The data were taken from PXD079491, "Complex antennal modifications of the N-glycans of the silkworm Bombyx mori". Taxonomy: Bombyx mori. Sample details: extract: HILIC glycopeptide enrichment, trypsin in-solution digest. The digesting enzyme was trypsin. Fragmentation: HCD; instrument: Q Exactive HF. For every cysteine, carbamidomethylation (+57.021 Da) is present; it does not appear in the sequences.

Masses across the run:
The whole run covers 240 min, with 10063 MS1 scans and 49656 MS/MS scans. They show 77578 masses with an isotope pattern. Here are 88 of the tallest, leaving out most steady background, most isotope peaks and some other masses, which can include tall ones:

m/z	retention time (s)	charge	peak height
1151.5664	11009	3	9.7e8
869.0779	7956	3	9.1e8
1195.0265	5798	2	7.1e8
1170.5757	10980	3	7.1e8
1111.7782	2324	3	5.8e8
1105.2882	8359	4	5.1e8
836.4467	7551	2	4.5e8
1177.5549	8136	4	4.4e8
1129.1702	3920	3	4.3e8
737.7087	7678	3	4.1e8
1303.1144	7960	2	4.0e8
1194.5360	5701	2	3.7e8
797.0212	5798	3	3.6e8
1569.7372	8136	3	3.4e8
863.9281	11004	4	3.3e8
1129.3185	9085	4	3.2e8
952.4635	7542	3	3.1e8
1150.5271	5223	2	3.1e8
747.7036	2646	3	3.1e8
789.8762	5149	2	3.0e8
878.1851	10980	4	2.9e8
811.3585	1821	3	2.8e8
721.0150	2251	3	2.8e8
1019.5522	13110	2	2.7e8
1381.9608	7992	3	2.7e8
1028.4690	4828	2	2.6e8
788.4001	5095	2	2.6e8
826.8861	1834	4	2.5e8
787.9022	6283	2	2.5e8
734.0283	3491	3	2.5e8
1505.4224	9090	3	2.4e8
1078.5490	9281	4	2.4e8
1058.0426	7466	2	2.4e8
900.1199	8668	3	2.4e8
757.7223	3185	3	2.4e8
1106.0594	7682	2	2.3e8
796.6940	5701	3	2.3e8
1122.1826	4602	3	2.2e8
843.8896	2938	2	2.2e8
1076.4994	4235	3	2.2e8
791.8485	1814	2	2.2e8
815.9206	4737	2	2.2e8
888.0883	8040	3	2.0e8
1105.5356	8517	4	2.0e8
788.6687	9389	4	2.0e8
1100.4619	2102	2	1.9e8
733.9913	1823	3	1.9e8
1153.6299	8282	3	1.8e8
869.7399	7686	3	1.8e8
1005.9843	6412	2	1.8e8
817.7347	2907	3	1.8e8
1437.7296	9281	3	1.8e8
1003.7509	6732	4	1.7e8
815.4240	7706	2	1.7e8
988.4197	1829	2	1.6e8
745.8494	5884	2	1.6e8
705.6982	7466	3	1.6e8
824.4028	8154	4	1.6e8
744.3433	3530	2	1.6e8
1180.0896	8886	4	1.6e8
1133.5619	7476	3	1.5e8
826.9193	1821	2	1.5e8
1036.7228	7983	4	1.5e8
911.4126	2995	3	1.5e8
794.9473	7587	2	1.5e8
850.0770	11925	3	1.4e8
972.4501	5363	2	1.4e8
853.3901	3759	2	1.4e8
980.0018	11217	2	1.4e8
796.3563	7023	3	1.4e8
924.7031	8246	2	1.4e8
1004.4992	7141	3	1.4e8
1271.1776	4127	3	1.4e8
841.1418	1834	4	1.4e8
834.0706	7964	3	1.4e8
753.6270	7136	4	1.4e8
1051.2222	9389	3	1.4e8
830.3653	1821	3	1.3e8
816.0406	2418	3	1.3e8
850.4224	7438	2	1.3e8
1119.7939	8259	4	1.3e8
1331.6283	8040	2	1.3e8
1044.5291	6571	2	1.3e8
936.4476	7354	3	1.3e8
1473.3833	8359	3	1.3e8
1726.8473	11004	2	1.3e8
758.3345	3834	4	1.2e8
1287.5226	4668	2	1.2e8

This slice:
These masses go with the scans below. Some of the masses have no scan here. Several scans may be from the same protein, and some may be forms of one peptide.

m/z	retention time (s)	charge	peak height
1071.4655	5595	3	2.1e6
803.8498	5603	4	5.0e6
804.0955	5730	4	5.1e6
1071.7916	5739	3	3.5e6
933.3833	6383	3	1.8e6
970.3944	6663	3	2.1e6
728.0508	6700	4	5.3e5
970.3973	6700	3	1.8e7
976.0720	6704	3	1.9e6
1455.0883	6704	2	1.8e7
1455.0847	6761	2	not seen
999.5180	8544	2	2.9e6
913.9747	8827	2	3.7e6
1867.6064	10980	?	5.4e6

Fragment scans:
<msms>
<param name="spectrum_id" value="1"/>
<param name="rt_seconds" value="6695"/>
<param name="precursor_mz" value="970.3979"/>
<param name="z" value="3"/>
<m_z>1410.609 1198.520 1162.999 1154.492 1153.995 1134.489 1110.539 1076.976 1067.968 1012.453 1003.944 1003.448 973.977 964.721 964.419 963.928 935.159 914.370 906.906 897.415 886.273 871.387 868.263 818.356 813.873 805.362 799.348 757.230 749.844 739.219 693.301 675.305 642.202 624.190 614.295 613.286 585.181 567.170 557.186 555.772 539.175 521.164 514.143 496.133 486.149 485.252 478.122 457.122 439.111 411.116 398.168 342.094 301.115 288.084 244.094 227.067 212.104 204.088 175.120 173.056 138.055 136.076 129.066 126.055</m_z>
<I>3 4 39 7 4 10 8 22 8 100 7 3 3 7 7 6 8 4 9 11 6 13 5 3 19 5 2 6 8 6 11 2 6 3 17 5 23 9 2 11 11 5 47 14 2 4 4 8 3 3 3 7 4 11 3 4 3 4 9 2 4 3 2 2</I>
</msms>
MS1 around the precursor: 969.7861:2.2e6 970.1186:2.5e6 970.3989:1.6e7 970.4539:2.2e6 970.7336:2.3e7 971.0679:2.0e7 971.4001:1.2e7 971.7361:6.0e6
Assigned peaks: {"y1": 175.120, "y3": 485.252, "y4": 614.295, "y7": 897.415, "y9": 1110.539, "y9++": 555.772, "y10++": 613.286, "y11++": 693.301, "y12++": 749.844, "y13++": 813.873, "y14++": 871.387, "y15++": 906.906, "y16++": 963.928, "y17++": 1012.453, "y18++": 1076.976, "y19++": 1134.489, "y20++": 1162.999, "y21++": 1198.520, "b2": 227.067, "b3": 342.094, "b4": 457.122, "b5": 514.143, "b6": 585.181, "b7": 642.202, "b8": 757.230, "b9": 886.273, "y13-NH3++": 805.362, "y17-H2O++": 1003.448, "y17-NH3++": 1003.944, "y18-H2O++": 1067.968, "y20-H2O++": 1153.995, "y20-NH3++": 1154.492, "b4-H2O": 439.111, "b5-H2O": 496.133, "b6-H2O": 567.170, "b7-H2O": 624.190, "b8-H2O": 739.219, "b9-H2O": 868.263, "a5": 486.149, "a6": 557.186, "parent-NH3+++": 964.721, "int GA": 129.066, "int DG": 173.056, "int PN": 212.104, "int DQ": 244.094, "int DDG": 288.084, "int NAD": 301.115, "int PNAD": 398.168, "imm(Y)": 136.076}
Possible identities:
1. (pyro)-QDDDGAGDEPNADQLCDGRPADEYFR | 0.99
Protein: Chitin deacetylase 1 (732885, Q1HQA6)

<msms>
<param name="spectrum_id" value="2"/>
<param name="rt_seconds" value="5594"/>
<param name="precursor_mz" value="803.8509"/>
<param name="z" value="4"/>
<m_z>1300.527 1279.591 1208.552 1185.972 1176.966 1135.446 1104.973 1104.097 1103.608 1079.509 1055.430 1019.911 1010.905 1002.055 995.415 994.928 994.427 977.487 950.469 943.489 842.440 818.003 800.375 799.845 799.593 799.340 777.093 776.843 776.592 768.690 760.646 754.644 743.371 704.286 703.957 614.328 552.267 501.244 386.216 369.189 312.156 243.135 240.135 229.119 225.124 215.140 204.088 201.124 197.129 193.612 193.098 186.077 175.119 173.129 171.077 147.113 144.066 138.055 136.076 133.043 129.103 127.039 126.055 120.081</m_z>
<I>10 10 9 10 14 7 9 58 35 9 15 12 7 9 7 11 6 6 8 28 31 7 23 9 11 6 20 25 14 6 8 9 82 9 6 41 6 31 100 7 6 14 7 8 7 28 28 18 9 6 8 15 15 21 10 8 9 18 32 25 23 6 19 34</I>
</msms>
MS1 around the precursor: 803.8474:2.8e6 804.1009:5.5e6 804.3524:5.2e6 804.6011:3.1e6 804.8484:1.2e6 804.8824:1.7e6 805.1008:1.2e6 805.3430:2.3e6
Assigned peaks: {"y1": 175.119, "y3": 386.216, "y3++": 193.612, "y4": 501.244, "y5": 614.328, "y6": 743.371, "y7": 842.440, "y8": 943.489, "y9++": 552.267, "b2": 243.135, "b17++": 1019.911, "b18++": 1055.430, "b18+++": 703.957, "b19++": 1135.446, "b20++": 1185.972, "y3-NH3": 369.189, "b2-H2O": 225.124, "b17-H2O++": 1010.905, "b20-H2O++": 1176.966, "a2": 215.140, "parent-H2O++++": 799.340, "parent-NH3++++": 799.593, "int TV-CO": 173.129, "int TV": 201.124, "int VE": 229.119, "imm(F)": 120.081, "imm(C(cam))": 133.043, "b18+++ iso1": 704.286, "parent-NH3++++ iso1": 799.845}
Possible identities:
1. ELFCNGKPDCKDESDENACTVELDPNR | 0.90
Protein: Chitin deacetylase 1 (732885, Q1HQA6)

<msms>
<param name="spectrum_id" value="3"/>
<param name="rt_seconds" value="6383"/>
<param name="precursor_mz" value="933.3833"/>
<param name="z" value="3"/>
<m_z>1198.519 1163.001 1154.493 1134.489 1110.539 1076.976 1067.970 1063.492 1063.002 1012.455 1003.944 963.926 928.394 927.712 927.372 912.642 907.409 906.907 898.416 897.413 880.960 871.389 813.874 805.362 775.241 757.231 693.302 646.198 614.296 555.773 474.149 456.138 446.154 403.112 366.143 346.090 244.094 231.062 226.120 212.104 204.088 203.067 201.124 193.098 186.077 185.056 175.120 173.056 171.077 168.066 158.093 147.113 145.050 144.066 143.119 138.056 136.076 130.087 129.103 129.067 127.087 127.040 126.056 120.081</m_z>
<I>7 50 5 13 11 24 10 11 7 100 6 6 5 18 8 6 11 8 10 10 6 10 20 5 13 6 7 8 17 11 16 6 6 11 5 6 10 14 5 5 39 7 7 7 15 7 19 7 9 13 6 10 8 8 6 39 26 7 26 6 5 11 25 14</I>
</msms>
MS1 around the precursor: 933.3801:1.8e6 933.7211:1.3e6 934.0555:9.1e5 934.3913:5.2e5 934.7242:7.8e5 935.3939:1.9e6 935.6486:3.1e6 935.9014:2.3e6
Relative to scan 1, this peptide measures about 111.04 Da lighter. The peaks in common include that scan's y14++, y15++, y16++, y17++, y18++, y19++, y20++ and y21++. Moved by the same mass: that scan's b6 to 474.149 (b5 here), b8 to 646.198 (b7 here), b9 to 775.241 (b8 here).
Assigned peaks: {"y1": 175.120, "y4": 614.296, "y7": 897.413, "y9": 1110.539, "y9++": 555.773, "y11++": 693.302, "y13++": 813.874, "y14++": 871.389, "y15++": 906.907, "y16++": 963.926, "y17++": 1012.455, "y18++": 1076.976, "y19++": 1134.489, "y20++": 1163.001, "y21++": 1198.519, "b2": 231.062, "b3": 346.090, "b4": 403.112, "b5": 474.149, "b7": 646.198, "b8": 775.241, "y1-NH3": 158.093, "y13-NH3++": 805.362, "y17-NH3++": 1003.944, "y18-H2O++": 1067.970, "y20-NH3++": 1154.493, "b5-H2O": 456.138, "b8-H2O": 757.231, "a2": 203.067, "a5": 446.154, "parent-H2O+++": 927.372, "parent-NH3+++": 927.712, "int GA": 129.067, "int DG": 173.056, "int PN": 212.104, "int DQ": 244.094, "imm(F)": 120.081, "imm(Y)": 136.076, "y7 iso1": 898.416, "y15++ iso1": 907.409}
Possible identities:
1. DDDGAGDEPNADQLCDGRPADEYFR | 0.99
Protein: Chitin deacetylase 1 (732885, Q1HQA6)

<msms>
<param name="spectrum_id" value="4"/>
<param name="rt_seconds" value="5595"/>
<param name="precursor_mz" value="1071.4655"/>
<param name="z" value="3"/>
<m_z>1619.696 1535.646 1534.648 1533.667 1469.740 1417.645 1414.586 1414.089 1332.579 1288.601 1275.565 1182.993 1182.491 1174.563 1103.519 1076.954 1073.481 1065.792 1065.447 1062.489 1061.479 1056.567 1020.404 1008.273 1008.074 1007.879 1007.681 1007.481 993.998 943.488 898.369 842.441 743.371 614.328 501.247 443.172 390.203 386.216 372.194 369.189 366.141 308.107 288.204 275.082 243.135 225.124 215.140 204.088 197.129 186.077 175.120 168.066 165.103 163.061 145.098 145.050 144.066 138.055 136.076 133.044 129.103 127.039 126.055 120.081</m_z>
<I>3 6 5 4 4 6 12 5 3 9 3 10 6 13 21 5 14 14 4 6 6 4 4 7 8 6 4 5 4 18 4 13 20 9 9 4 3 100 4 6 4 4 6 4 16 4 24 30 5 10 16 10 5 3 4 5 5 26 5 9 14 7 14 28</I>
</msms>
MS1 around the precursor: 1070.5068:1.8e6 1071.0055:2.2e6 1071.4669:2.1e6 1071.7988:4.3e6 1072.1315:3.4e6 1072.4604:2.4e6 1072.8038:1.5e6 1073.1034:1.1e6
Same neutral mass as scan 2, in a different charge state and at about the same time. Shared peaks include that scan's b2, y1, y3, y4, y5, y6, y7 and y8.
Assigned peaks: {"y1": 175.120, "y3": 386.216, "y4": 501.247, "y5": 614.328, "y6": 743.371, "y7": 842.441, "y8": 943.488, "y9": 1103.519, "y10": 1174.563, "y11": 1288.601, "y12": 1417.645, "y14": 1619.696, "y20++": 1182.491, "b2": 243.135, "b3": 390.203, "b9": 1061.479, "b15++": 898.369, "b24++": 1414.089, "y3-NH3": 369.189, "y26-NH3++": 1533.667, "b2-H2O": 225.124, "b11-NH3": 1332.579, "a2": 215.140, "parent-NH3+++": 1065.792, "int CN": 275.082, "int FC": 308.107, "imm(F)": 120.081, "imm(C(cam))": 133.044, "b9 iso1": 1062.489, "y20++ iso1": 1182.993, "b24++ iso1": 1414.586}
Possible identities:
1. ELFCNGKPDCKDESDENACTVELDPNR | 0.99
Protein: Chitin deacetylase 1 (732885, Q1HQA6)

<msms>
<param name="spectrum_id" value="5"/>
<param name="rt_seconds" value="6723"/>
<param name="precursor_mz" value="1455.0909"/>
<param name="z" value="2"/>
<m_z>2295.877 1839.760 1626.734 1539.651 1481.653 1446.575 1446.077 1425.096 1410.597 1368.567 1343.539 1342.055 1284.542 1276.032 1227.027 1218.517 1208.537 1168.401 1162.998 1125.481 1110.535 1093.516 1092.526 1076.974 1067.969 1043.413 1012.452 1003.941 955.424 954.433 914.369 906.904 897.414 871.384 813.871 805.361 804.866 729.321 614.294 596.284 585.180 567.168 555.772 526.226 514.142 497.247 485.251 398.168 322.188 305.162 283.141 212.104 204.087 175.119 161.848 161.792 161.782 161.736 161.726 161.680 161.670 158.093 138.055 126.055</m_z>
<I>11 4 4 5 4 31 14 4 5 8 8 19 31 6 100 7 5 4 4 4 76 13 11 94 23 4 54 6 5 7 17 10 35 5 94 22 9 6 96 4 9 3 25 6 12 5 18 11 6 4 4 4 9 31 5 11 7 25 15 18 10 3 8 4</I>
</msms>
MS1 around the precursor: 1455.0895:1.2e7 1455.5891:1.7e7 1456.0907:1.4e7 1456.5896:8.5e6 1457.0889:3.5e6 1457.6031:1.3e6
Same neutral mass as scan 1, in a different charge state and at about the same time. The peaks in common include scan 1's y7, y9, y13++, y14++, y15++, y17++, y18++ and y20++.
Assigned peaks: {"y1": 175.119, "y2": 322.188, "y3": 485.251, "y4": 614.294, "y5": 729.321, "y7": 897.414, "y9": 1110.535, "y13": 1626.734, "y13++": 813.871, "y14++": 871.384, "y15++": 906.904, "y17++": 1012.452, "y18++": 1076.974, "y20++": 1162.998, "y22++": 1227.027, "y23++": 1284.542, "y24++": 1342.055, "b5": 514.142, "b6": 585.180, "b12": 1168.401, "b22": 2295.877, "y1-NH3": 158.093, "y2-NH3": 305.162, "y4-H2O": 596.284, "y9-H2O": 1092.526, "y9-NH3": 1093.516, "y10-NH3": 1208.537, "y11-NH3": 1368.567, "y12-NH3": 1481.653, "y13-H2O++": 804.866, "y13-NH3++": 805.361, "y17-NH3++": 1003.941, "y18-H2O++": 1067.969, "y19-H2O++": 1125.481, "y22-NH3++": 1218.517, "y23-NH3++": 1276.032, "b6-H2O": 567.168, "parent-H2O++": 1446.077, "parent-NH3++": 1446.575, "int PN": 212.104, "int PNA": 283.141, "int PNAD": 398.168, "int PNADQ": 526.226}
Possible identities:
1. (pyro)-QDDDGAGDEPNADQLCDGRPADEYFR | 0.99
Protein: Chitin deacetylase 1 (732885, Q1HQA6)

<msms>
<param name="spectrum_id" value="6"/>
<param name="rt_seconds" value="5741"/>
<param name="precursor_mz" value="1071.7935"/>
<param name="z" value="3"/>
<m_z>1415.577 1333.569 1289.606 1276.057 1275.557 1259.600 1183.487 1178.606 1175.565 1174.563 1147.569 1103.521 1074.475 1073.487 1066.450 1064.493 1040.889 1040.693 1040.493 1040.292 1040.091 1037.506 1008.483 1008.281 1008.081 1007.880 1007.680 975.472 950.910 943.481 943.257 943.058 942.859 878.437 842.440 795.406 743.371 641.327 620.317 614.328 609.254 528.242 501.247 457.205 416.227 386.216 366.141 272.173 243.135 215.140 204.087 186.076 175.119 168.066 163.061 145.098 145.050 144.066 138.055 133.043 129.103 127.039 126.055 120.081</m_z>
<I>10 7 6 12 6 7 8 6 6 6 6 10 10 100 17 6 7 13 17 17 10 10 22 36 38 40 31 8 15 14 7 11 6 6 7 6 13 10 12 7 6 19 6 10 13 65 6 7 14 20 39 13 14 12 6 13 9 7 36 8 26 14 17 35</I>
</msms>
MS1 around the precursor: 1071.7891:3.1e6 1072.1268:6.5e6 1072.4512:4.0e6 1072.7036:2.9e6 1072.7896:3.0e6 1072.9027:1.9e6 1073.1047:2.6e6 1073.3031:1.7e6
Compared with scan 4, this peptide measures about 0.98 Da heavier. Recurring here: scan 4's y3, y4, y5, y6, y7, y8, y9 and y10.
Assigned peaks: {"y1": 175.119, "y3": 386.216, "y4": 501.247, "y5": 614.328, "y6": 743.371, "y7": 842.440, "y8": 943.481, "y9": 1103.521, "y10": 1174.563, "y22++": 1275.557, "b2": 243.135, "a2": 215.140, "imm(F)": 120.081, "imm(C(cam))": 133.043, "y10 iso1": 1175.565, "y22++ iso1": 1276.057}
Possible identities:
1. ELFCNGKPDCKDESDEN(deam)ACTVELDPNR | 0.55
2. ELFCN(deam)GKPDCKDESDENACTVELDPNR | 0.30
3. ELFCNGKPDCKDESDENACTVELDPNR via the M+1 peak | 0.05
Protein: Chitin deacetylase 1 (732885, Q1HQA6)

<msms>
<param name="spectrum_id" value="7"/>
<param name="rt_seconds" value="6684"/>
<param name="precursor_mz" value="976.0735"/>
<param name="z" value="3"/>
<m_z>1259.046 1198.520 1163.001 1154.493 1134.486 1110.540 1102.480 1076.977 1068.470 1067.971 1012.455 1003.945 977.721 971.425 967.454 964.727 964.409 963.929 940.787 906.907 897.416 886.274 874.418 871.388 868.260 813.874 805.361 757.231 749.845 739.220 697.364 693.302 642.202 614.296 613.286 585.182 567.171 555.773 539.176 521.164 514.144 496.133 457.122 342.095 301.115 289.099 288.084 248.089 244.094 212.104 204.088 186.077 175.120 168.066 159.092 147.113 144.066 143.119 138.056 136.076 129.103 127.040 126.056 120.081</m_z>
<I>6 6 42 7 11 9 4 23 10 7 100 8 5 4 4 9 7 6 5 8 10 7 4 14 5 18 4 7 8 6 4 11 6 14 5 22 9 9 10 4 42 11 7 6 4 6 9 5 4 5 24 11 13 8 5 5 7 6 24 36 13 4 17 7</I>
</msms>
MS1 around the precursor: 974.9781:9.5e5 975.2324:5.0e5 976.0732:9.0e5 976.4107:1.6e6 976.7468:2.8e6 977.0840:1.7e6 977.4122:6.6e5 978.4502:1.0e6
Relative to scan 1, this peptide measures about 17.03 Da heavier. Shared peaks include that scan's y14++, y15++, y16++, y17++, y18++, y19++, y20++ and y21++. Moved by the same mass: that scan's b2 to 244.094.
Assigned peaks: {"y1": 175.120, "y4": 614.296, "y7": 897.416, "y9": 1110.540, "y9++": 555.773, "y10++": 613.286, "y11++": 693.302, "y12++": 749.845, "y13++": 813.874, "y14++": 871.388, "y15++": 906.907, "y16++": 963.929, "y17++": 1012.455, "y18++": 1076.977, "y19++": 1134.486, "y20++": 1163.001, "y21++": 1198.520, "b2": 244.094, "y13-NH3++": 805.361, "y17-NH3++": 1003.945, "y18-H2O++": 1067.971, "y18-NH3++": 1068.470, "y20-NH3++": 1154.493, "b3-NH3": 342.095, "b4-NH3": 457.122, "b5-NH3": 514.144, "b6-NH3": 585.182, "b7-NH3": 642.202, "b8-NH3": 757.231, "b9-NH3": 886.274, "int PN": 212.104, "int DDG": 288.084, "int NAD": 301.115, "imm(F)": 120.081, "imm(Y)": 136.076}
Possible identities:
1. QDDDGAGDEPNADQLCDGRPADEYFR | 0.99
Protein: Chitin deacetylase 1 (732885, Q1HQA6)

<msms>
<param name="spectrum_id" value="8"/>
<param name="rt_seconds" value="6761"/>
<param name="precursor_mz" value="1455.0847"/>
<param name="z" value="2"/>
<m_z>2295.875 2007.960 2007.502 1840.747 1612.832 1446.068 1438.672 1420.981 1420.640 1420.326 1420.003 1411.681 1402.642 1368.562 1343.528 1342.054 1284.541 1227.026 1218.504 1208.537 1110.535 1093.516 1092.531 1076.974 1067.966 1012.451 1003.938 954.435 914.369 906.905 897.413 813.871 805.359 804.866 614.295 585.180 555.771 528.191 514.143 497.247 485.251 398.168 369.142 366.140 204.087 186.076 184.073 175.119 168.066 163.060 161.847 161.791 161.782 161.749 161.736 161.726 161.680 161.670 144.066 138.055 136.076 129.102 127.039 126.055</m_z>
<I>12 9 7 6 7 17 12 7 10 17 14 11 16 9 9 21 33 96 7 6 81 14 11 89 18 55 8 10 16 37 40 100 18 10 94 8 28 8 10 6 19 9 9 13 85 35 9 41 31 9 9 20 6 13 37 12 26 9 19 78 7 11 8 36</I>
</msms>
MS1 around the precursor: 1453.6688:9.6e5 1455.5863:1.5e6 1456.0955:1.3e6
The same precursor as scan 5. Shared peaks include that scan's y9, y13++, y15++, y17++, y18++, y22++, y23++ and y24++.
Assigned peaks: {"y1": 175.119, "y3": 485.251, "y4": 614.295, "y7": 897.413, "y9": 1110.535, "y13++": 813.871, "y15++": 906.905, "y17++": 1012.451, "y18++": 1076.974, "y22++": 1227.026, "y23++": 1284.541, "y24++": 1342.054, "b5": 514.143, "b6": 585.180, "b22": 2295.875, "y9-H2O": 1092.531, "y9-NH3": 1093.516, "y10-NH3": 1208.537, "y11-NH3": 1368.562, "y13-H2O++": 804.866, "y13-NH3++": 805.359, "y17-NH3++": 1003.938, "y18-H2O++": 1067.966, "y22-NH3++": 1218.504, "parent-H2O++": 1446.068, "int PNAD": 398.168, "imm(Y)": 136.076}
Possible identities:
1. (pyro)-QDDDGAGDEPNADQLCDGRPADEYFR | 0.99
Protein: Chitin deacetylase 1 (732885, Q1HQA6)

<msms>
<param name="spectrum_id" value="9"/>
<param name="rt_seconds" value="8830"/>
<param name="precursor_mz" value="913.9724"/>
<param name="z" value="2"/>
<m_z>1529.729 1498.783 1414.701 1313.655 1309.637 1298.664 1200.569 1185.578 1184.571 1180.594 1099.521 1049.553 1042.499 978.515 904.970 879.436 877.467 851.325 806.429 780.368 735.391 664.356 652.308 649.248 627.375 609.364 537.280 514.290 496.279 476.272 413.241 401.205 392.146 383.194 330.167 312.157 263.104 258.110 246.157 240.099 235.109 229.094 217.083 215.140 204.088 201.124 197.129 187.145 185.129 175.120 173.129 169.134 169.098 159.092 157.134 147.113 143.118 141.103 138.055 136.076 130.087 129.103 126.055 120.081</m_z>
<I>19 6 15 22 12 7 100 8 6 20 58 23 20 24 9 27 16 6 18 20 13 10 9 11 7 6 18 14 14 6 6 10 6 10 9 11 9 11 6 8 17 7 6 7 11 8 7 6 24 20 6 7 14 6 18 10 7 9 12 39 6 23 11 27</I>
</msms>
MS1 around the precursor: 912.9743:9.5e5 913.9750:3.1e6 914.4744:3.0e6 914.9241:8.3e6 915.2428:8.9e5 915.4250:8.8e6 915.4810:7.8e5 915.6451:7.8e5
Assigned peaks: {"y1": 175.120, "y2": 246.157, "y4": 537.280, "y5": 652.308, "y6": 780.368, "y7": 879.436, "y8": 1042.499, "y9": 1099.521, "y10": 1200.569, "y11": 1313.655, "y12": 1414.701, "y13": 1529.729, "b2": 185.129, "b4": 413.241, "b5": 514.290, "b6": 627.375, "b5-H2O": 496.279, "b6-H2O": 609.364, "a2": 157.134, "parent-H2O++": 904.970, "int TI-CO": 187.145, "int TI-H2O": 197.129, "int TI": 215.140, "int DT": 217.083, "int IDT-H2O": 312.157, "int IDT": 330.167, "int AIDT": 401.205, "imm(Y)": 136.076}
Possible identities:
1. IAIDTITGYVQDYQAR | 0.99
Protein: Tryptophan--tRNA ligase, cytoplasmic (A0A8R1WEP8)

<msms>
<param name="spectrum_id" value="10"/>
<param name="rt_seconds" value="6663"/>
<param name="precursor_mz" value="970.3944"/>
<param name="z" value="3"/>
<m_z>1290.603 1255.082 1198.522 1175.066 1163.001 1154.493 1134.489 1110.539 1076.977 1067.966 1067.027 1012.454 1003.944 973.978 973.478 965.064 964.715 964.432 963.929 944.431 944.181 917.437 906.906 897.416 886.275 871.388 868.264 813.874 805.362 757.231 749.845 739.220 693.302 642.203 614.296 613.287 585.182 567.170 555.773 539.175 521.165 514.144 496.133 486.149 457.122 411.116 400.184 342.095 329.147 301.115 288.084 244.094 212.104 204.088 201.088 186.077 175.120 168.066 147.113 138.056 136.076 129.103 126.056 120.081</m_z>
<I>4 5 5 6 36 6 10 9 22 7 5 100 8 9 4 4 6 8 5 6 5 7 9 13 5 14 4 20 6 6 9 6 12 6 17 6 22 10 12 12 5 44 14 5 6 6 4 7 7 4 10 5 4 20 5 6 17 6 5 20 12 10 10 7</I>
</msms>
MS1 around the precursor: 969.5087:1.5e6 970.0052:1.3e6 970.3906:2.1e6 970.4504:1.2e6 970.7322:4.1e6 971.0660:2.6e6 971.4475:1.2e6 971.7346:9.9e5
Same neutral mass as scan 5, at another charge. Shared peaks include scan 5's y7, y9, y13++, y14++, y15++, y17++, y18++ and y20++.
Assigned peaks: {"y1": 175.120, "y4": 614.296, "y7": 897.416, "y9": 1110.539, "y9++": 555.773, "y10++": 613.287, "y11++": 693.302, "y12++": 749.845, "y13++": 813.874, "y14++": 871.388, "y15++": 906.906, "y16++": 963.929, "y17++": 1012.454, "y18++": 1076.977, "y19++": 1134.489, "y20++": 1163.001, "y21++": 1198.522, "b3": 342.095, "b4": 457.122, "b5": 514.144, "b6": 585.182, "b7": 642.203, "b8": 757.231, "b9": 886.275, "y13-NH3++": 805.362, "y17-NH3++": 1003.944, "y18-H2O++": 1067.966, "y20-NH3++": 1154.493, "b5-H2O": 496.133, "b6-H2O": 567.170, "b8-H2O": 739.220, "b9-H2O": 868.264, "a5": 486.149, "parent-NH3+++": 964.715, "int PN": 212.104, "int DQ": 244.094, "int DDG": 288.084, "int NAD": 301.115, "imm(F)": 120.081, "imm(Y)": 136.076, "y16++ iso1": 964.432}
Possible identities:
1. (pyro)-QDDDGAGDEPNADQLCDGRPADEYFR | 0.99
Protein: Chitin deacetylase 1 (732885, Q1HQA6)

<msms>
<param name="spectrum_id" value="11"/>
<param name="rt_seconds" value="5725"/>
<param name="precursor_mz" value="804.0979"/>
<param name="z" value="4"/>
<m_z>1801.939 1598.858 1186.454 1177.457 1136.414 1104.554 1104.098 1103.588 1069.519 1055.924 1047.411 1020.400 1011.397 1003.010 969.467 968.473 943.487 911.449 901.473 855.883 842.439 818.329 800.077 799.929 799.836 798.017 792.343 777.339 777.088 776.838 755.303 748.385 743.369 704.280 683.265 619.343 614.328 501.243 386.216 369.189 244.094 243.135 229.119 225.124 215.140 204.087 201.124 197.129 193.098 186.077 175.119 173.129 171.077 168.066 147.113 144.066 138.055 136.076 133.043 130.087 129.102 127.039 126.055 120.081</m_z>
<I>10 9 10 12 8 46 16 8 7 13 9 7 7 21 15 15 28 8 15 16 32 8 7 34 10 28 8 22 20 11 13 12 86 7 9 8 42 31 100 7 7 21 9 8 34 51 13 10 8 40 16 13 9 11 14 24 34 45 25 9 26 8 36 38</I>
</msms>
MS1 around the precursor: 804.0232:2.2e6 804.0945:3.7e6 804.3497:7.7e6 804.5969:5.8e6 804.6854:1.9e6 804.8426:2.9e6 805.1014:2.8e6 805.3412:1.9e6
Against scan 4, the neutral mass is about 0.99 Da heavier. Shared peaks include scan 4's b2, y1, y3, y4, y5, y6, y7 and y8.
Assigned peaks: {"y1": 175.119, "y3": 386.216, "y4": 501.243, "y5": 614.328, "y6": 743.369, "y7": 842.439, "y8": 943.487, "b2": 243.135, "b17++": 1020.400, "b18++": 1055.924, "b18+++": 704.280, "b20++": 1186.454, "y3-NH3": 369.189, "b2-H2O": 225.124, "b17-H2O++": 1011.397, "b18-NH3++": 1047.411, "b20-H2O++": 1177.457, "a2": 215.140, "parent-NH3++++": 799.836, "int TV-CO": 173.129, "int TV": 201.124, "int VE": 229.119, "int EN": 244.094, "imm(F)": 120.081, "imm(C(cam))": 133.043}
Possible identities:
1. ELFCN(deam)GKPDCKDESDENACTVELDPNR | 0.65
2. ELFCNGKPDCKDESDEN(deam)ACTVELDPNR | 0.10
Protein: Chitin deacetylase 1 (732885, Q1HQA6), if the peptide is right

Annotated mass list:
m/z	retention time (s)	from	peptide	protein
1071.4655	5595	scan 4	ELFCNGKPDCKDESDENACTVELDPNR	Chitin deacetylase 1 (Q1HQA6)
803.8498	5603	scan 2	ELFCNGKPDCKDESDENACTVELDPNR	Chitin deacetylase 1 (Q1HQA6)
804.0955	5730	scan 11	ELFCN(deam)GKPDCKDESDENACTVELDPNR (uncertain)	Chitin deacetylase 1 (Q1HQA6), if the peptide is right
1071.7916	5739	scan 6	ELFCNGKPDCKDESDEN(deam)ACTVELDPNR (uncertain)	Chitin deacetylase 1 (Q1HQA6)
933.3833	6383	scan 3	DDDGAGDEPNADQLCDGRPADEYFR	Chitin deacetylase 1 (Q1HQA6)
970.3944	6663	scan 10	(pyro)-QDDDGAGDEPNADQLCDGRPADEYFR	Chitin deacetylase 1 (Q1HQA6)
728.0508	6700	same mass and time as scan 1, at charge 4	(pyro)-QDDDGAGDEPNADQLCDGRPADEYFR	Chitin deacetylase 1 (Q1HQA6)
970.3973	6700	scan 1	(pyro)-QDDDGAGDEPNADQLCDGRPADEYFR	Chitin deacetylase 1 (Q1HQA6)
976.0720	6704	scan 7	QDDDGAGDEPNADQLCDGRPADEYFR	Chitin deacetylase 1 (Q1HQA6)
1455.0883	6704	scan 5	(pyro)-QDDDGAGDEPNADQLCDGRPADEYFR	Chitin deacetylase 1 (Q1HQA6)
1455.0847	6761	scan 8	(pyro)-QDDDGAGDEPNADQLCDGRPADEYFR	Chitin deacetylase 1 (Q1HQA6)
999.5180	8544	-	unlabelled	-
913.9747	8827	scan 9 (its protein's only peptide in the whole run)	IAIDTITGYVQDYQAR	Tryptophan--tRNA ligase, cytoplasmic (A0A8R1WEP8) (rests on one peptide)
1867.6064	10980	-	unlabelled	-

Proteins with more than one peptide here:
- Scans 1, 2, 3, 4, 5, 6, 7, 8 and 10: 3 peptides of Chitin deacetylase 1 (732885, Q1HQA6). These scans cover residues 27-52 and 139-165 of its 543 residues. Scan 11 may belong here too.